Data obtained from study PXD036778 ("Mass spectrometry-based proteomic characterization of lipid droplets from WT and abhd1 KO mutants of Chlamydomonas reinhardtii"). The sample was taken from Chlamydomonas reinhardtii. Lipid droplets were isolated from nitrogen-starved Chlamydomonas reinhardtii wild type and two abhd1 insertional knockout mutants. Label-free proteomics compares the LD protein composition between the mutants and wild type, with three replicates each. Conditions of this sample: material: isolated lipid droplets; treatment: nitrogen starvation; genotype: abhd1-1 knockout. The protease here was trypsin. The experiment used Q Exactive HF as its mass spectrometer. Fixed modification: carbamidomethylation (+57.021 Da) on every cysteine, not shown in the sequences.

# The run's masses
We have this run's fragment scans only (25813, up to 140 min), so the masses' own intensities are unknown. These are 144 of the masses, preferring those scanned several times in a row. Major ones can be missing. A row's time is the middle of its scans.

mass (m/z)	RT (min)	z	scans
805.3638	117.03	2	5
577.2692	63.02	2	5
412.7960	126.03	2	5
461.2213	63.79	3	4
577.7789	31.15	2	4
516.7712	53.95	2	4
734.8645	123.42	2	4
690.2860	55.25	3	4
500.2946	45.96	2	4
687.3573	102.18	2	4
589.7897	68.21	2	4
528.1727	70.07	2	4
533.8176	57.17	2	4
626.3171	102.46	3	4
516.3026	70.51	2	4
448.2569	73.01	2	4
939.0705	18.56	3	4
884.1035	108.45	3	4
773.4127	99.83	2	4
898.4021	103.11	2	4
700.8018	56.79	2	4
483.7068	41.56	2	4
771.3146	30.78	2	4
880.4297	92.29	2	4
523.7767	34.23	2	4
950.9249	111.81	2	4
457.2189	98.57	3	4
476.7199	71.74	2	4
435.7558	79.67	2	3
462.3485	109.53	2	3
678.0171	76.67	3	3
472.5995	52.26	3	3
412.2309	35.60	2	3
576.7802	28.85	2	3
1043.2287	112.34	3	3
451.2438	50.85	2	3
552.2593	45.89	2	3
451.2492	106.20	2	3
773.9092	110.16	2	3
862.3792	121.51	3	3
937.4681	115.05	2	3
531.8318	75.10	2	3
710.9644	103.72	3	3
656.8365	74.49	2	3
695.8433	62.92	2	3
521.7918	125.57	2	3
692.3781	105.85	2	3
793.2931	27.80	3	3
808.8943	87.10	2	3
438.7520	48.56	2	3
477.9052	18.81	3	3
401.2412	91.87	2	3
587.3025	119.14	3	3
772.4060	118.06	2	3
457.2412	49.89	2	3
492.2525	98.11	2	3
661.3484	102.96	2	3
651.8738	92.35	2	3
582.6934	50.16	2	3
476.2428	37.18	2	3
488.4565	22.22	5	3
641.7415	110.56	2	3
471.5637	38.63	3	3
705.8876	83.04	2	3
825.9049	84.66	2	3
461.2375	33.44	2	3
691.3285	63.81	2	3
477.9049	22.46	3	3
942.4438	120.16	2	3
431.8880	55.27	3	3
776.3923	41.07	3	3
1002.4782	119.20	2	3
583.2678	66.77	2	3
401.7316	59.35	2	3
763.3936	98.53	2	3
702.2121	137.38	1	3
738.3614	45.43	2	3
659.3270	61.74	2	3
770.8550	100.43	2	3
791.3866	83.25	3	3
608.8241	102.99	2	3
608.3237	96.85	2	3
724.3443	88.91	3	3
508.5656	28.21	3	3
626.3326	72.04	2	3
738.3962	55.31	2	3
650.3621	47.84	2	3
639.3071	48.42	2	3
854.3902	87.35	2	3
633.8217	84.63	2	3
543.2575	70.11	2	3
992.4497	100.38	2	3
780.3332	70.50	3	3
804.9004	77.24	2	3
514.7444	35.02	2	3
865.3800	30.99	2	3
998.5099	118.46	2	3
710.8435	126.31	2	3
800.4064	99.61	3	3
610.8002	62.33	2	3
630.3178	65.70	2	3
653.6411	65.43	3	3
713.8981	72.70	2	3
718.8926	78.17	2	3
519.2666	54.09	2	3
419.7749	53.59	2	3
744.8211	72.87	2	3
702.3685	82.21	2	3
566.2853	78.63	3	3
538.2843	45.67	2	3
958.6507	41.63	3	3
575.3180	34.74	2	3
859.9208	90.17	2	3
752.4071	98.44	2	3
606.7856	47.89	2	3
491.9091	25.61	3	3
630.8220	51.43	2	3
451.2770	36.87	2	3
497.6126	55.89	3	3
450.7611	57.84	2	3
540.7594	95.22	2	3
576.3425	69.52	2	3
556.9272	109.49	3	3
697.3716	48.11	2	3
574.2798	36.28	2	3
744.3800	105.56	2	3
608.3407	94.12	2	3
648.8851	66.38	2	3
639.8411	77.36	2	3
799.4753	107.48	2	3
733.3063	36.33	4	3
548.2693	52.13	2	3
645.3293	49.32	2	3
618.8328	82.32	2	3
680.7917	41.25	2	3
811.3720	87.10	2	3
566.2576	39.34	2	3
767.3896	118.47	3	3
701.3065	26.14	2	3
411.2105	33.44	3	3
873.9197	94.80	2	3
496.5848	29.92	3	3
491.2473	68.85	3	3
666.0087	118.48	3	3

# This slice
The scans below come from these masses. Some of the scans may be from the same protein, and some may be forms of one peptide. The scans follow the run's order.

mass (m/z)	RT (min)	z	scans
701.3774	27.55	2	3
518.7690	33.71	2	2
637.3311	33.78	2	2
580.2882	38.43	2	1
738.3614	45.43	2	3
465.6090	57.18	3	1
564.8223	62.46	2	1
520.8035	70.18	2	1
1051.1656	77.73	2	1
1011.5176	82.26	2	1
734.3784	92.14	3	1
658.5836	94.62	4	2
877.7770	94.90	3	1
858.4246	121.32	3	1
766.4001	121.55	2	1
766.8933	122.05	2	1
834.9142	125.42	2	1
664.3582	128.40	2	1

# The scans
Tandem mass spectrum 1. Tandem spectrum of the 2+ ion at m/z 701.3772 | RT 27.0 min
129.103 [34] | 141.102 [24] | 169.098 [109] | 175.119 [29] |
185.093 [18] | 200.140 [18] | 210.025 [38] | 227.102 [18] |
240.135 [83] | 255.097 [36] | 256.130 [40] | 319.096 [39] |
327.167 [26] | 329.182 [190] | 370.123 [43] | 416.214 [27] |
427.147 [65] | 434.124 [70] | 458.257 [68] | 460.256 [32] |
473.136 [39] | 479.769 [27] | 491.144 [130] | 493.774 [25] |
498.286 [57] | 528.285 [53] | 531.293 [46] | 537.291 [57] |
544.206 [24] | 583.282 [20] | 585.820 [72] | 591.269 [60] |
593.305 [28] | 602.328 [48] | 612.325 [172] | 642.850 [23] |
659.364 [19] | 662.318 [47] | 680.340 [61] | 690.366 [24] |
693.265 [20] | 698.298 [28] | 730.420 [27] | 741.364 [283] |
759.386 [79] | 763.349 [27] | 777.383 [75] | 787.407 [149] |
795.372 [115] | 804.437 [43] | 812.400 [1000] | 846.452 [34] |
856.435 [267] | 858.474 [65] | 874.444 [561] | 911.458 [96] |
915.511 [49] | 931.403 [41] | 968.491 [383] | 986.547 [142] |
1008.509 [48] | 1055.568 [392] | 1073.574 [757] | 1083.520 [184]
Peak assignments: 329.182 is y4 | 416.214 is y5 | 911.458 is y12 | 1008.509 is y13 | 200.140 is b2 | 730.420 is b8 | 858.474 is b10 | 915.511 is b11 | 458.257 is b11^2+ | 986.547 is b12 | 493.774 is b12^2+ | 1073.574 is b13 | 537.291 is b13^2+ | 585.820 is b14^2+ | 583.282 is y8-18 | 1055.568 is b13-18 | 528.285 is b13-18^2+ | 612.325 is b15-18^2+ | 240.135 is int. PAA | 256.130 is int. ASP | 327.167 is int. ASPA | 460.256 is int. PPPPA | 531.293 is int. PPPPAA
Assignment: KAPPPPAAAGGASPAAA
Confidence: 0.99

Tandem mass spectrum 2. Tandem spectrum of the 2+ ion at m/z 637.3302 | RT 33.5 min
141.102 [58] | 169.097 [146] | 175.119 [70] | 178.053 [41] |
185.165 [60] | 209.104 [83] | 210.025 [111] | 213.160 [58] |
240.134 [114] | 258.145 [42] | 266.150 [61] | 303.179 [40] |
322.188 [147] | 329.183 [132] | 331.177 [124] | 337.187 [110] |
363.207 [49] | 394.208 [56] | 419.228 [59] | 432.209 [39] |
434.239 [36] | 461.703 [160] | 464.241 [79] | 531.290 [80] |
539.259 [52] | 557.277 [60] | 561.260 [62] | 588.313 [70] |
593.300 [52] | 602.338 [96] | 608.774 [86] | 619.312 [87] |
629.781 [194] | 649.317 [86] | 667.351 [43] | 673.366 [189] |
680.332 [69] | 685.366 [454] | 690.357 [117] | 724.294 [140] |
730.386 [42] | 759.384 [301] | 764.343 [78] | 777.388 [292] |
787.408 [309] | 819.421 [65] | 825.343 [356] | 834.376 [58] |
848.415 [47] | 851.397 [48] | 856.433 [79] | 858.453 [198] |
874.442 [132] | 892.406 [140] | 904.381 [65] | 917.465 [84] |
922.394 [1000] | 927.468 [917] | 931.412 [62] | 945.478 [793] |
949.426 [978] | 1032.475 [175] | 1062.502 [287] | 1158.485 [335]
Relative to scan 1, the neutral mass is about 128.09 Da lighter. Recurring here: scan 1's y4. Shifted by that mass: scan 1's b8 to 602.338 (b7 here), b10 to 730.386 (b9 here), b11 to 787.408 (b10 here), b12 to 858.453 (b11 here), b13 to 945.478 (b12 here).
Peak assignments: 329.183 is y4 | 169.097 is b2 | 266.150 is b3 | 363.207 is b4 | 531.290 is b6 | 602.338 is b7 | 673.366 is b8 | 730.386 is b9 | 787.408 is b10 | 858.453 is b11 | 945.478 is b12 | 927.468 is b12-18 | 141.102 is a2 | 240.134 is int. PAA | 337.187 is int. PPAA | 434.239 is int. PPPAA
Assignment: APPPPAAAGGASPAAA
Confidence: 0.99
Apparently also in the isolation window: VLIGGADTESGQK [z=2] - 213.160 is b2 | 419.228 is y4 | 649.317 is y6 | 764.343 is y7 | 892.406 is y9 | 949.426 is y10 | 1062.502 is y11

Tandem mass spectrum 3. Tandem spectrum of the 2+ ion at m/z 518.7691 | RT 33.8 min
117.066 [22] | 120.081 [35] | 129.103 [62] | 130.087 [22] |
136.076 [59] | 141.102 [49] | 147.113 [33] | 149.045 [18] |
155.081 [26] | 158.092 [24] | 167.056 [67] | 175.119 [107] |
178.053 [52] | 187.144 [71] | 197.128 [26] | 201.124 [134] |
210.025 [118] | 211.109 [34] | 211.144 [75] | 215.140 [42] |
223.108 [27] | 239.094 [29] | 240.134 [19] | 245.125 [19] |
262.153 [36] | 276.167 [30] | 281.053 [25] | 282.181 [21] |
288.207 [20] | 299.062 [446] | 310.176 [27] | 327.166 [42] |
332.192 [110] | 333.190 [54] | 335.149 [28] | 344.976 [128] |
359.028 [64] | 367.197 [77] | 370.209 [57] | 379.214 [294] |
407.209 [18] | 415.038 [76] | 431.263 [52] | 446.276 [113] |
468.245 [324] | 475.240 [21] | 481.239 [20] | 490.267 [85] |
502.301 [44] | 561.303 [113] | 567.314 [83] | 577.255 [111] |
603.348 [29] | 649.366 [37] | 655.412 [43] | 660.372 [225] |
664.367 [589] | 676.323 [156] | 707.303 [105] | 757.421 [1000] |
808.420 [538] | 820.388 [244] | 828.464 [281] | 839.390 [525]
Peak assignments: 147.113 is y1 | 310.176 is y2 | 367.197 is y3 | 468.245 is y4 | 567.314 is y5 | 664.367 is y6 | 808.420 is y8 | 129.103 is y1-18 | 130.087 is y1-17 | 211.109 is b2-18 | 201.124 is a2 | 136.076 is Imm-Y
Assignment: EVGSPVTGYK
Confidence: 0.99

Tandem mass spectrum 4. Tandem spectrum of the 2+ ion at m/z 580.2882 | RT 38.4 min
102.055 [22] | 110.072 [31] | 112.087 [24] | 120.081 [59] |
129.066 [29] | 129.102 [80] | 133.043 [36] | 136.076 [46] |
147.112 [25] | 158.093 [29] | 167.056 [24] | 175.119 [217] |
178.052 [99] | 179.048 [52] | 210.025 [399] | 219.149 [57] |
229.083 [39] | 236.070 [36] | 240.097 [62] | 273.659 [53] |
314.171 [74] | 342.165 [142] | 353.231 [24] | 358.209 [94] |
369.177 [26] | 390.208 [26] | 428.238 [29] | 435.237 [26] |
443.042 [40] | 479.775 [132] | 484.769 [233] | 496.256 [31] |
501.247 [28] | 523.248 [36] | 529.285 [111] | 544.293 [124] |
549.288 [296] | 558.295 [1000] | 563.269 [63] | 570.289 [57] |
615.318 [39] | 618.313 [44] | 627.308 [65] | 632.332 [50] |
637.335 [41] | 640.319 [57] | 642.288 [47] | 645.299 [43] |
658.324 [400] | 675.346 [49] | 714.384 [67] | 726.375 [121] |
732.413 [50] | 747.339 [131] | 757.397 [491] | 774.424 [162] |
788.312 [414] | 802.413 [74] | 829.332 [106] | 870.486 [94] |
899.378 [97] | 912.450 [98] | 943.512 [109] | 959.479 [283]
Peak assignments: 147.112 is y1 | 358.209 is y3 | 570.289 is y5 | 627.308 is y6 | 726.375 is y7 | 912.450 is y9 | 129.102 is y1-18 | 219.149 is a2 | 102.055 is Imm-E | 120.081 is Imm-F
Assignment: FVGEVGPDPNK selected as M+1
Confidence: 0.70
Not ruled out: something unlisted, probability 0.30

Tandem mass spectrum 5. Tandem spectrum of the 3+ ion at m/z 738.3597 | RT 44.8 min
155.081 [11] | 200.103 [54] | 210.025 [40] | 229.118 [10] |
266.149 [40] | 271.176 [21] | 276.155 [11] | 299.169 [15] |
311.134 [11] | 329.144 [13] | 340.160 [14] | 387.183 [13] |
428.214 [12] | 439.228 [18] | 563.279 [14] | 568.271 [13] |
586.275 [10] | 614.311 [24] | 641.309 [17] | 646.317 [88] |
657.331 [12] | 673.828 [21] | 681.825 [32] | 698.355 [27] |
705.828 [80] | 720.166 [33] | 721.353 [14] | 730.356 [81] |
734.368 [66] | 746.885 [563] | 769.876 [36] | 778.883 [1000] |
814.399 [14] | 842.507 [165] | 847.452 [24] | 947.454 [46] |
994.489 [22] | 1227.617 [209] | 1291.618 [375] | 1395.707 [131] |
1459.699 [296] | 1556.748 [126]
Peak assignments: 276.155 is y2 | 734.368 is y7 | 847.452 is y8 | 994.489 is y9 | 1291.618 is y12 | 646.317 is y12^2+ | 681.825 is y13^2+ | 1459.699 is y14 | 730.356 is y14^2+ | 1556.748 is y15 | 778.883 is y15^2+ | 814.399 is y16^2+ | 200.103 is b3 | 299.169 is b4 | 428.214 is b5 | 586.275 is b7 | 657.331 is b8 | 387.183 is y3-18 | 1227.617 is y12-64 | 614.311 is y12-64^2+ | 1395.707 is y14-64 | 698.355 is y14-64^2+ | 721.353 is y14-18^2+ | 746.885 is y15-64^2+ | 769.876 is y15-18^2+ | 568.271 is b7-18 | 271.176 is a4 | 229.118 is int. VE | 266.149 is int. APP | 563.279 is int. PPAPAE
Assignment: GAAVEASAPPAPAEM[Oxidation]LSGGKEEK
Confidence: 0.99

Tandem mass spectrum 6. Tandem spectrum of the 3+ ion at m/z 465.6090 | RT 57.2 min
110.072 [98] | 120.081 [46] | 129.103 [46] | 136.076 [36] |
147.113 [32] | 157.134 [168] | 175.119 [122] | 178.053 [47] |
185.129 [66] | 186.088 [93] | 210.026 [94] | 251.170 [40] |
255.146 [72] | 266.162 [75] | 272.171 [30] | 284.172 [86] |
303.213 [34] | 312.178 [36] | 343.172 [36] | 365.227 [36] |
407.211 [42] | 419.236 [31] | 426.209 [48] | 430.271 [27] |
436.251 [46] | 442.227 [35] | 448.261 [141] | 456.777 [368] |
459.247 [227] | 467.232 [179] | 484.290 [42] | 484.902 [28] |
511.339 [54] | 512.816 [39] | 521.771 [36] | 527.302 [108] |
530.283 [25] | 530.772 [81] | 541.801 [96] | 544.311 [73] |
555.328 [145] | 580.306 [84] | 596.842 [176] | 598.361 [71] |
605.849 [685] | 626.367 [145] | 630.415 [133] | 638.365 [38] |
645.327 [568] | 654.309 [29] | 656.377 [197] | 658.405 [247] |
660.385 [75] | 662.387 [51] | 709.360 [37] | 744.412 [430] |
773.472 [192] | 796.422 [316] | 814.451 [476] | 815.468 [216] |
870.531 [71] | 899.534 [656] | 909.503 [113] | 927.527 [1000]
Peak assignments: 147.113 is y1 | 284.172 is y2 | 484.290 is y4 | 555.328 is y5 | 656.377 is y6 | 512.816 is y9^2+ | 605.849 is y11^2+ | 662.387 is y12^2+ | 185.129 is b2 | 527.302 is b5 | 626.367 is b6 | 129.103 is y1-18 | 266.162 is y2-18 | 638.365 is y6-18 | 596.842 is y11-18^2+ | 255.146 is b5-18^2+ | 157.134 is a2 | 343.172 is int. ADR | 110.072 is Imm-H
Assignment: ALADRVITASLHK
Confidence: 0.99

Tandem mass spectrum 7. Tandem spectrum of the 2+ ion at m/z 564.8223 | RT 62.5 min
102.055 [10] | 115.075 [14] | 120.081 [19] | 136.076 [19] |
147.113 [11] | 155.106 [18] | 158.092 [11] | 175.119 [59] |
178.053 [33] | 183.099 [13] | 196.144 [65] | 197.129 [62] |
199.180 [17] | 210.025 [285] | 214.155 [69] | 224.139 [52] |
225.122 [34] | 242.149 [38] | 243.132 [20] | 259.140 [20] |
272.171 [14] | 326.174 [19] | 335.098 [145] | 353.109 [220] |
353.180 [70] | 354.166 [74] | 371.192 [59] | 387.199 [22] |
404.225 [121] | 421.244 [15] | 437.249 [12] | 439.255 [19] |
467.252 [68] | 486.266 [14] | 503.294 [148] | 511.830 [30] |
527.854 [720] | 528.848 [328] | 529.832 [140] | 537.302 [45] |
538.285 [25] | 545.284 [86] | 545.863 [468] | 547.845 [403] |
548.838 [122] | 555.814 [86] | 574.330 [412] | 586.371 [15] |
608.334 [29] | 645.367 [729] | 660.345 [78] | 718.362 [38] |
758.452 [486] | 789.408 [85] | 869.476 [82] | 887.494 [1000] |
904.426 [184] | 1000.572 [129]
Peak assignments: 175.119 is y1 | 404.225 is y4 | 503.294 is y5 | 574.330 is y6 | 645.367 is y7 | 758.452 is y8 | 887.494 is y9 | 1000.572 is y10 | 242.149 is b2 | 371.192 is b3 | 158.092 is y1-17 | 259.140 is y2-17 | 387.199 is y4-17 | 486.266 is y5-17 | 869.476 is y9-18 | 224.139 is b2-18 | 225.122 is b2-17 | 353.180 is b3-18 | 354.166 is b3-17 | 467.252 is b4-17 | 537.302 is b5-18 | 538.285 is b5-17 | 608.334 is b6-18 | 214.155 is a2 | 555.814 is parent-18^2+ | 243.132 is int. LE | 102.055 is Imm-E
Assignment: QLELAAVGATR
Confidence: 0.99

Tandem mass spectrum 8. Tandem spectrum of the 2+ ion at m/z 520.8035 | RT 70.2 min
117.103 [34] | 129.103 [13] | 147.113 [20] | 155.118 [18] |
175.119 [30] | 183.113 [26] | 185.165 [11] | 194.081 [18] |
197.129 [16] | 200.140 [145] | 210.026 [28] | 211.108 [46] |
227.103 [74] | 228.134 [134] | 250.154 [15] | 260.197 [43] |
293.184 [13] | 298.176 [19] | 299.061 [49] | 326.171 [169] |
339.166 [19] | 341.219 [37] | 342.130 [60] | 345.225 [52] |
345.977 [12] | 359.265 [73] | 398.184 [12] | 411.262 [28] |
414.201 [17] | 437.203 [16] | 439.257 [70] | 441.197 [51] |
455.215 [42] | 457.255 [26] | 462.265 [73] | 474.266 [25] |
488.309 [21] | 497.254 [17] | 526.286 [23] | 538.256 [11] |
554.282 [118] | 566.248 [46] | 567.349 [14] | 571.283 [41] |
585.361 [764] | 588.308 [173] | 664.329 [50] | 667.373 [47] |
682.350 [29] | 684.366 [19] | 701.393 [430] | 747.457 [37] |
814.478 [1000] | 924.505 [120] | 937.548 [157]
Peak assignments: 147.113 is y1 | 260.197 is y2 | 359.265 is y3 | 488.309 is y4 | 585.361 is y5 | 293.184 is y5^2+ | 228.134 is b2 | 341.219 is b3 | 129.103 is y1-18 | 567.349 is y5-18 | 924.505 is y8-17 | 462.265 is y8-18^2+ | 211.108 is b2-17 | 664.329 is b6-18 | 200.140 is a2 | 326.171 is int. LDP | 342.130 is int. DPE | 439.257 is int. PEVL | 441.197 is int. DPEV | 455.215 is int. LDPE
Assignment: VQLDPEVLK
Confidence: 0.99
Apparently also in the isolation window: NILLNEGIR [z=2] - 175.119 is y1 | 345.225 is y3 | 474.266 is y4 | 588.308 is y5 | 701.393 is y6 | 814.478 is y7

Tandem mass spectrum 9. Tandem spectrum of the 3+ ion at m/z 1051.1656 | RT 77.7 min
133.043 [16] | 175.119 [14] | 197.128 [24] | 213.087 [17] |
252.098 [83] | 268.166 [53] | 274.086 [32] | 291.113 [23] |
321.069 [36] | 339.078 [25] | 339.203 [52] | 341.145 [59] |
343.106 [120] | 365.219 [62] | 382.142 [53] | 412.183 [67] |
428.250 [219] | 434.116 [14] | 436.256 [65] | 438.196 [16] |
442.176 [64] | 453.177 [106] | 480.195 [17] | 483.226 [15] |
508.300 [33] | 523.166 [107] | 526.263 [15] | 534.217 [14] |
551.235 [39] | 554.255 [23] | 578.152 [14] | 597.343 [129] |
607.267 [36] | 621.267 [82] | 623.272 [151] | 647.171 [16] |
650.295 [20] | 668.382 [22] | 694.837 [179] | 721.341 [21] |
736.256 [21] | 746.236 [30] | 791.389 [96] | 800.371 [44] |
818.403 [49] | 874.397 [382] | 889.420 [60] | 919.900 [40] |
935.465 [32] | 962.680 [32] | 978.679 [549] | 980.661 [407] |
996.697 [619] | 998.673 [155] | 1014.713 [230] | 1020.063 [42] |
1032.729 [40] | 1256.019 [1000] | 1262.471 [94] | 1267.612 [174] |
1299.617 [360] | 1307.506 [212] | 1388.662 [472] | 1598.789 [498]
Peak assignments: 175.119 is y1 | 607.267 is y5 | 791.389 is y7 | 1388.662 is y12 | 694.837 is y12^2+ | 1598.789 is y14 | 935.465 is y17^2+ | 1299.617 is y24^2+ | 483.226 is b5 | 554.255 is b6 | 1267.612 is y24-64^2+ | 526.263 is a6 | 339.203 is int. LPQ | 341.145 is int. PDQ | 412.183 is int. APDQ | 428.250 is int. KDAI | 436.256 is int. PLPQ
Assignment: AAPDQAPDAAM[Oxidation]QVAAEPLPQEKDAISETDR
Confidence: 0.90

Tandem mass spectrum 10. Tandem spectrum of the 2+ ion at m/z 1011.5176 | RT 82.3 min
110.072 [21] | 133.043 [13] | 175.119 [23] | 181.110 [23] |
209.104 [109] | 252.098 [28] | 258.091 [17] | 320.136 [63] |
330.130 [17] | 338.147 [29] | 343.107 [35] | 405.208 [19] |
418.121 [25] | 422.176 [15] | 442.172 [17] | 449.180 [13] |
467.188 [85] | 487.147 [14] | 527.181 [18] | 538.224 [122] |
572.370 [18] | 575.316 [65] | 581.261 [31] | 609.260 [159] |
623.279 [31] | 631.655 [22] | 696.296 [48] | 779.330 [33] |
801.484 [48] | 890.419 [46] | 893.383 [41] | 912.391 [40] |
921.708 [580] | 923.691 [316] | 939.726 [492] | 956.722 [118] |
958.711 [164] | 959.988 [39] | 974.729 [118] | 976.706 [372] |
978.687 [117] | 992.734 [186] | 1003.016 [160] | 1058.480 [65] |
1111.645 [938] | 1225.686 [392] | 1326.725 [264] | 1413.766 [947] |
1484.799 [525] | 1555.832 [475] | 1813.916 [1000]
Peak assignments: 175.119 is y1 | 405.208 is y3 | 575.316 is y5 | 801.484 is y7 | 1111.645 is y10 | 1225.686 is y11 | 1326.725 is y12 | 1413.766 is y13 | 1484.799 is y14 | 1555.832 is y15 | 1813.916 is y17 | 209.104 is b2 | 338.147 is b3 | 467.188 is b4 | 538.224 is b5 | 609.260 is b6 | 696.296 is b7 | 320.136 is b3-18 | 449.180 is b4-18 | 779.330 is b8-18 | 893.383 is b9-18 | 181.110 is a2 | 1003.016 is parent-17^2+ | 330.130 is int. AEE | 110.072 is Imm-H
Assignment: HAEEAASTNPNVILAVTER
Confidence: 0.99

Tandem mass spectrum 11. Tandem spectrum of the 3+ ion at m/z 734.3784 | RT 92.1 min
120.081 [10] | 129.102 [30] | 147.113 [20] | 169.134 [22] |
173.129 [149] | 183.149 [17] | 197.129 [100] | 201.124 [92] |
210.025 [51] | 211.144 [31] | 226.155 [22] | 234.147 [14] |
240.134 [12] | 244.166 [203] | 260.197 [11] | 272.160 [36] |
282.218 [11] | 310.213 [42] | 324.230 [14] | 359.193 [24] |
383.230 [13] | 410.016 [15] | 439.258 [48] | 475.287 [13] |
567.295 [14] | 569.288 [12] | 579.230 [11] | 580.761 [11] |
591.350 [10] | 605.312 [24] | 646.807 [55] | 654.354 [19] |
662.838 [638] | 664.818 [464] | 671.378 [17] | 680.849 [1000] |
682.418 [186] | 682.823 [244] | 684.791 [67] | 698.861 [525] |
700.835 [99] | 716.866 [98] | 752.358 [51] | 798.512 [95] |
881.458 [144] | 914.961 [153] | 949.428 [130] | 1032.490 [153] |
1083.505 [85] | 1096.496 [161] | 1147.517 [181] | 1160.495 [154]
Peak assignments: 147.113 is y1 | 244.166 is y2 | 359.193 is y3 | 682.418 is y6 | 914.961 is y16^2+ | 201.124 is b2 | 272.160 is b3 | 129.102 is y1-18 | 226.155 is y2-18 | 173.129 is a2 | 324.230 is int. PLL | 383.230 is int. ATPL | 439.258 is int. DPII
Assignment: TVATPLLCM[Oxidation]SAKDDPIIDPK
Confidence: 0.90

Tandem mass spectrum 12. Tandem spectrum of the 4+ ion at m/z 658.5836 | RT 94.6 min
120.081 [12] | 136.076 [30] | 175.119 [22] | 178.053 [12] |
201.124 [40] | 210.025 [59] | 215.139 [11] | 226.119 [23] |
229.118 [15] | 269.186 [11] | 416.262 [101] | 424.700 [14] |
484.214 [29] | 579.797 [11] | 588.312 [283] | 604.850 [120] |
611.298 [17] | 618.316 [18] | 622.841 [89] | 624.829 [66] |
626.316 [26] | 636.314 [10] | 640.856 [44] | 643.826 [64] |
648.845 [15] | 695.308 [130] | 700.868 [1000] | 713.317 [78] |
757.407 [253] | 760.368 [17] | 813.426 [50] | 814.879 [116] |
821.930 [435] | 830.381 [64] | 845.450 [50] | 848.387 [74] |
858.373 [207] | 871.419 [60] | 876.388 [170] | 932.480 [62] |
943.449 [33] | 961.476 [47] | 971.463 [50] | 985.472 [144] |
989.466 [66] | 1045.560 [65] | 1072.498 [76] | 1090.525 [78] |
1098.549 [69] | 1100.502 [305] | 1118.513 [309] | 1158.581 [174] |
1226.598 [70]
Peak assignments: 175.119 is y1 | 416.262 is y3 | 588.312 is y9^2+ | 700.868 is y11^2+ | 757.407 is y12^2+ | 821.930 is y13^2+ | 713.317 is b6 | 876.388 is b7 | 989.466 is b8 | 1118.513 is b9 | 961.476 is y7-18 | 1158.581 is y9-17 | 579.797 is y9-17^2+ | 643.826 is y10-17^2+ | 813.426 is y13-17^2+ | 484.214 is b4-18 | 695.308 is b6-18 | 858.373 is b7-18 | 971.463 is b8-18 | 1100.502 is b9-18 | 848.387 is a7 | 201.124 is int. DI-28 | 226.119 is int. PQ | 229.118 is int. DI | 136.076 is Imm-Y
Assignment: ESERPNYLELPQPVRYEDIQR
Confidence: 0.90

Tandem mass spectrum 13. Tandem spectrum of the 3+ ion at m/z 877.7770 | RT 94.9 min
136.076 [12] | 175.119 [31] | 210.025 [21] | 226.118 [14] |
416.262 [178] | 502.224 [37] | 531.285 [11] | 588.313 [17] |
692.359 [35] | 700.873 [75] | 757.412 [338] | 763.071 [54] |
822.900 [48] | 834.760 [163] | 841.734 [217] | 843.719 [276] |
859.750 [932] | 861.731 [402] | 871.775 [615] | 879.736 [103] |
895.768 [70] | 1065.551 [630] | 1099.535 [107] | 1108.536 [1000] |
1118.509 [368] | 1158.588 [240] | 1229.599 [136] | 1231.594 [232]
The same neutral mass as scan 12, at another charge and at about the same time. Shared peaks include scan 12's b9, y1, y3, y9^2+, y11^2+ and y12^2+.
Peak assignments: 175.119 is y1 | 416.262 is y3 | 531.285 is y4 | 588.313 is y9^2+ | 700.873 is y11^2+ | 757.412 is y12^2+ | 1065.551 is y17^2+ | 834.760 is y20^3+ | 502.224 is b4 | 1118.509 is b9 | 1231.594 is b10 | 1108.536 is b18^2+ | 1158.588 is y9-17 | 692.359 is y11-17^2+ | 1099.535 is b18-18^2+ | 871.775 is parent-18^3+ | 226.118 is int. PQ | 136.076 is Imm-Y
Assignment: ESERPNYLELPQPVRYEDIQR
Confidence: 0.90

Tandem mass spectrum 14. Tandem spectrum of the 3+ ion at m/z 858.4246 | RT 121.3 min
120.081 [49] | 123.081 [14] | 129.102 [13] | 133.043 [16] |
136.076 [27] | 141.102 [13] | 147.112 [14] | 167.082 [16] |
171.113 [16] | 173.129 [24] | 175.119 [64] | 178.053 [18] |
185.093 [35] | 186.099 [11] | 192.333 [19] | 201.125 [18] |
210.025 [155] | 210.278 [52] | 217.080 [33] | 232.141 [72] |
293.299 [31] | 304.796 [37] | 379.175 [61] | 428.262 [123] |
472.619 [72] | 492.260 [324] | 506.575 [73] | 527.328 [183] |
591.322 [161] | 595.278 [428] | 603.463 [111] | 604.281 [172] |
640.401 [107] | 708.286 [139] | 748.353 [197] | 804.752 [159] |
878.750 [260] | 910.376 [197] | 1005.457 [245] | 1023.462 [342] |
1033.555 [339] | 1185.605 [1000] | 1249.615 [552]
Peak assignments: 175.119 is y1 | 232.141 is y2 | 379.175 is y3 | 492.260 is y4 | 591.322 is y5 | 1033.555 is y9 | 1249.615 is y11 | 748.353 is b7 | 1023.462 is b10 | 428.262 is y4-64 | 527.328 is y5-64 | 1005.457 is b10-18 | 171.113 is a2 | 173.129 is int. TV-28 | 201.125 is int. TV | 120.081 is Imm-F | 136.076 is Imm-Y
Assignment: TPVGTYEFGATTVSESQNLVLM[Oxidation]GR
Confidence: 0.90

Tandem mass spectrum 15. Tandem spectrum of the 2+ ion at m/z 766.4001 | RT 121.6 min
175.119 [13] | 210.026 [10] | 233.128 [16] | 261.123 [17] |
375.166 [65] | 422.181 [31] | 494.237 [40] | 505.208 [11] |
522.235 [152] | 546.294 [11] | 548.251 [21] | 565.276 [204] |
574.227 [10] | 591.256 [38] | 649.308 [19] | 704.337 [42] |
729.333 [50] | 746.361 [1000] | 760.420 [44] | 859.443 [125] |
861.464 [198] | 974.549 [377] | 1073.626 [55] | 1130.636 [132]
Peak assignments: 175.119 is y1 | 546.294 is y4 | 760.420 is y6 | 861.464 is y7 | 974.549 is y8 | 1073.626 is y9 | 1130.636 is y10
Assignment: ADTNGVITTLLEER
Confidence: 0.99

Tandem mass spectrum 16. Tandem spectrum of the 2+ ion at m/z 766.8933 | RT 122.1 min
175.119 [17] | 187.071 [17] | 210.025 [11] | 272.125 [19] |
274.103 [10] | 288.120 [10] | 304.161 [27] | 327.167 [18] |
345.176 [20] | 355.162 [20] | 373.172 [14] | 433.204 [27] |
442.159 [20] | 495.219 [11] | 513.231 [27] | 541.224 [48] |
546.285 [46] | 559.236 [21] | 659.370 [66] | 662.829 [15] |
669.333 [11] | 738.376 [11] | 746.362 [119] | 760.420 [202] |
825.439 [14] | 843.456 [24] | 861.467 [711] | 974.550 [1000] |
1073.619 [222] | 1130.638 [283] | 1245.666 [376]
Against scan 15, this peptide measures about 0.99 Da heavier. Shared peaks include that scan's y1, y4, y6, y7, y8, y9 and y10.
Peak assignments: 175.119 is y1 | 304.161 is y2 | 433.204 is y3 | 546.285 is y4 | 659.370 is y5 | 760.420 is y6 | 861.467 is y7 | 974.550 is y8 | 1073.619 is y9 | 1130.638 is y10 | 1245.666 is y11 | 187.071 is b2 | 288.120 is b3 | 559.236 is b6 | 843.456 is y7-18 | 442.159 is b5-18 | 541.224 is b6-18 | 272.125 is int. N[Deamidated]GV | 274.103 is int. TN[Deamidated]G | 373.172 is int. TN[Deamidated]GV
Assignment: ADTN[Deamidated]GVITTLLEER
Confidence: 0.99

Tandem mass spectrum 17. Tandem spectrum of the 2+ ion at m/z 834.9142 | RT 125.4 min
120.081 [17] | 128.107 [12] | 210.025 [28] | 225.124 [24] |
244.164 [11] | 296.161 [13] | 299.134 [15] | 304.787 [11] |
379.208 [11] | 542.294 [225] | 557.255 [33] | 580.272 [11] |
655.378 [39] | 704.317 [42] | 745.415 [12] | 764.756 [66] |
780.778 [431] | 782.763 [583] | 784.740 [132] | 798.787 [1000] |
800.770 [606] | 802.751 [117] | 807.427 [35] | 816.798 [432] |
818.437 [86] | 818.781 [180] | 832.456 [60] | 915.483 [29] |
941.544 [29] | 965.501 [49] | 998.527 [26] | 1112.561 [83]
Peak assignments: 244.164 is y2 | 542.294 is y5 | 655.378 is y6 | 818.437 is y7 | 965.501 is y8 | 1112.561 is y9 | 557.255 is b6 | 704.317 is b7 | 225.124 is b2-18 | 296.161 is b3-18 | 128.107 is a1 | 120.081 is Imm-F
Assignment: [Acetyl]-LSAGGEFFYLPSNPK
Confidence: 0.40
Not ruled out: something unlisted, probability 0.60

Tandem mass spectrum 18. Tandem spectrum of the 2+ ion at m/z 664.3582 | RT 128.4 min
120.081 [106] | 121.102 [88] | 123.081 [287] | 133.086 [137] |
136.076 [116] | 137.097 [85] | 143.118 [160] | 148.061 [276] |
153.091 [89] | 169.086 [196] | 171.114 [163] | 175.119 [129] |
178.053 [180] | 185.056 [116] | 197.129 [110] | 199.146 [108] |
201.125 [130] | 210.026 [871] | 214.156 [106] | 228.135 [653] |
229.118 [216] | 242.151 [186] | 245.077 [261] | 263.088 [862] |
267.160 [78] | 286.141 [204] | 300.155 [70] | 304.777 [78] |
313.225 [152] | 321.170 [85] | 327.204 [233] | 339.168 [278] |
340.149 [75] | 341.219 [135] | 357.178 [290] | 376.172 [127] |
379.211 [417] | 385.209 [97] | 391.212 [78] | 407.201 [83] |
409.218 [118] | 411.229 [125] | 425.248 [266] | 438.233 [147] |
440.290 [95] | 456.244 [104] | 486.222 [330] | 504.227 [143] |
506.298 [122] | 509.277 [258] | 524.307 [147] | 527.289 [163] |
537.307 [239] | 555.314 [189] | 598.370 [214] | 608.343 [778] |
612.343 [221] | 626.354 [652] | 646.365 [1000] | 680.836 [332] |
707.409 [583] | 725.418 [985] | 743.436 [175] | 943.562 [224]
Peak assignments: 148.061 is y1 | 263.088 is y2 | 376.172 is y3 | 504.227 is y4 | 171.114 is b2 | 228.135 is b3 | 341.219 is b4 | 527.289 is b6 | 626.354 is b7 | 725.418 is b8 | 245.077 is y2-18 | 486.222 is y4-18 | 509.277 is b6-18 | 608.343 is b7-18 | 707.409 is b8-18 | 143.118 is a2 | 313.225 is a4 | 199.146 is int. VV | 201.125 is int. EV-28 | 214.156 is int. QL-28 | 229.118 is int. EV | 242.151 is int. QL | 286.141 is int. GEV | 300.155 is int. LGE | 327.204 is int. VVQ | 357.178 is int. QLD | 385.209 is int. GEVV | 440.290 is int. VVQL | 456.244 is int. VQLD
Assignment: GLGLGEVVVQLDE
Confidence: 0.99

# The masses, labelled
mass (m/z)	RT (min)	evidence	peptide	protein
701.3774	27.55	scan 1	KAPPPPAAAGGASPAAA	Sugar phosphate transporter domain-containing protein (A8HN02)
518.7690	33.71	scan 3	EVGSPVTGYK	thioredoxin-dependent peroxiredoxin (A0A2K3CRX7)
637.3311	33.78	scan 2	APPPPAAAGGASPAAA	Sugar phosphate transporter domain-containing protein (A8HN02)
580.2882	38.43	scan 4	FVGEVGPDPNK selected as M+1 (uncertain)	AB hydrolase-1 domain-containing protein (A0A2K3D4X5), if the peptide is right
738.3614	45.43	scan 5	GAAVEASAPPAPAEM[Oxidation]LSGGKEEK	BAP29/BAP31 transmembrane domain-containing protein (A0A2K3E5Z9)
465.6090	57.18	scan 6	ALADRVITASLHK	AB hydrolase-1 domain-containing protein (A0A2K3D4X5)
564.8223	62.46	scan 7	QLELAAVGATR	BAP29/BAP31 transmembrane domain-containing protein (A0A2K3E5Z9)
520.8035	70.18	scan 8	VQLDPEVLK	AB hydrolase-1 domain-containing protein (A0A2K3D4X5)
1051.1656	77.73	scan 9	AAPDQAPDAAM[Oxidation]QVAAEPLPQEKDAISETDR	AB hydrolase-1 domain-containing protein (A0A2K3D4X5)
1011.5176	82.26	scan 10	HAEEAASTNPNVILAVTER	AB hydrolase-1 domain-containing protein (A0A2K3D4X5)
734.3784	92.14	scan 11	TVATPLLCM[Oxidation]SAKDDPIIDPK	AB hydrolase-1 domain-containing protein (A0A2K3D4X5)
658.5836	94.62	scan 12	ESERPNYLELPQPVRYEDIQR	Uncharacterized protein (A8ICB0)
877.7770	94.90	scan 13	ESERPNYLELPQPVRYEDIQR	Uncharacterized protein (A8ICB0)
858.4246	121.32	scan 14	TPVGTYEFGATTVSESQNLVLM[Oxidation]GR	Uncharacterized protein (A8ICB0)
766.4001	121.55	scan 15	ADTNGVITTLLEER	Uncharacterized protein (A8ICB0)
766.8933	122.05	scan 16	ADTN[Deamidated]GVITTLLEER	Uncharacterized protein (A8ICB0)
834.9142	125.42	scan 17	[Acetyl]-LSAGGEFFYLPSNPK (only a guess)	Uncharacterized protein (A8ICB0), if the peptide is right
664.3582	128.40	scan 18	GLGLGEVVVQLDE	AB hydrolase-1 domain-containing protein (A0A2K3D4X5)

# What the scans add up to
- Scans 1 and 2: 2 peptides of Sugar phosphate transporter domain-containing protein (CHLRE_01g045550v5, A8HN02). These scans cover residues 390-406 of its 406 residues.
- Scans 5 and 7: 2 peptides of BAP29/BAP31 transmembrane domain-containing protein (CHLRE_01g018600v5, A0A2K3E5Z9). These scans cover residues 135-145 and 163-185 of its 188 residues.
- Scans 6, 8, 9, 10, 11 and 18: 6 peptides of AB hydrolase-1 domain-containing protein (CHLRE_12g532200v5, A0A2K3D4X5). These scans cover residues 231-239, 322-334, 397-416, 420-438, 540-569 and 656-668 of its 668 residues. Scan 4 may belong here too.
- Scans 12, 13, 14, 15 and 16: 3 peptides of Uncharacterized protein (CHLRE_10g424450v5, A8ICB0). These scans cover residues 47-67, 116-139 and 296-309 of its 339 residues. Scan 17 may belong here too.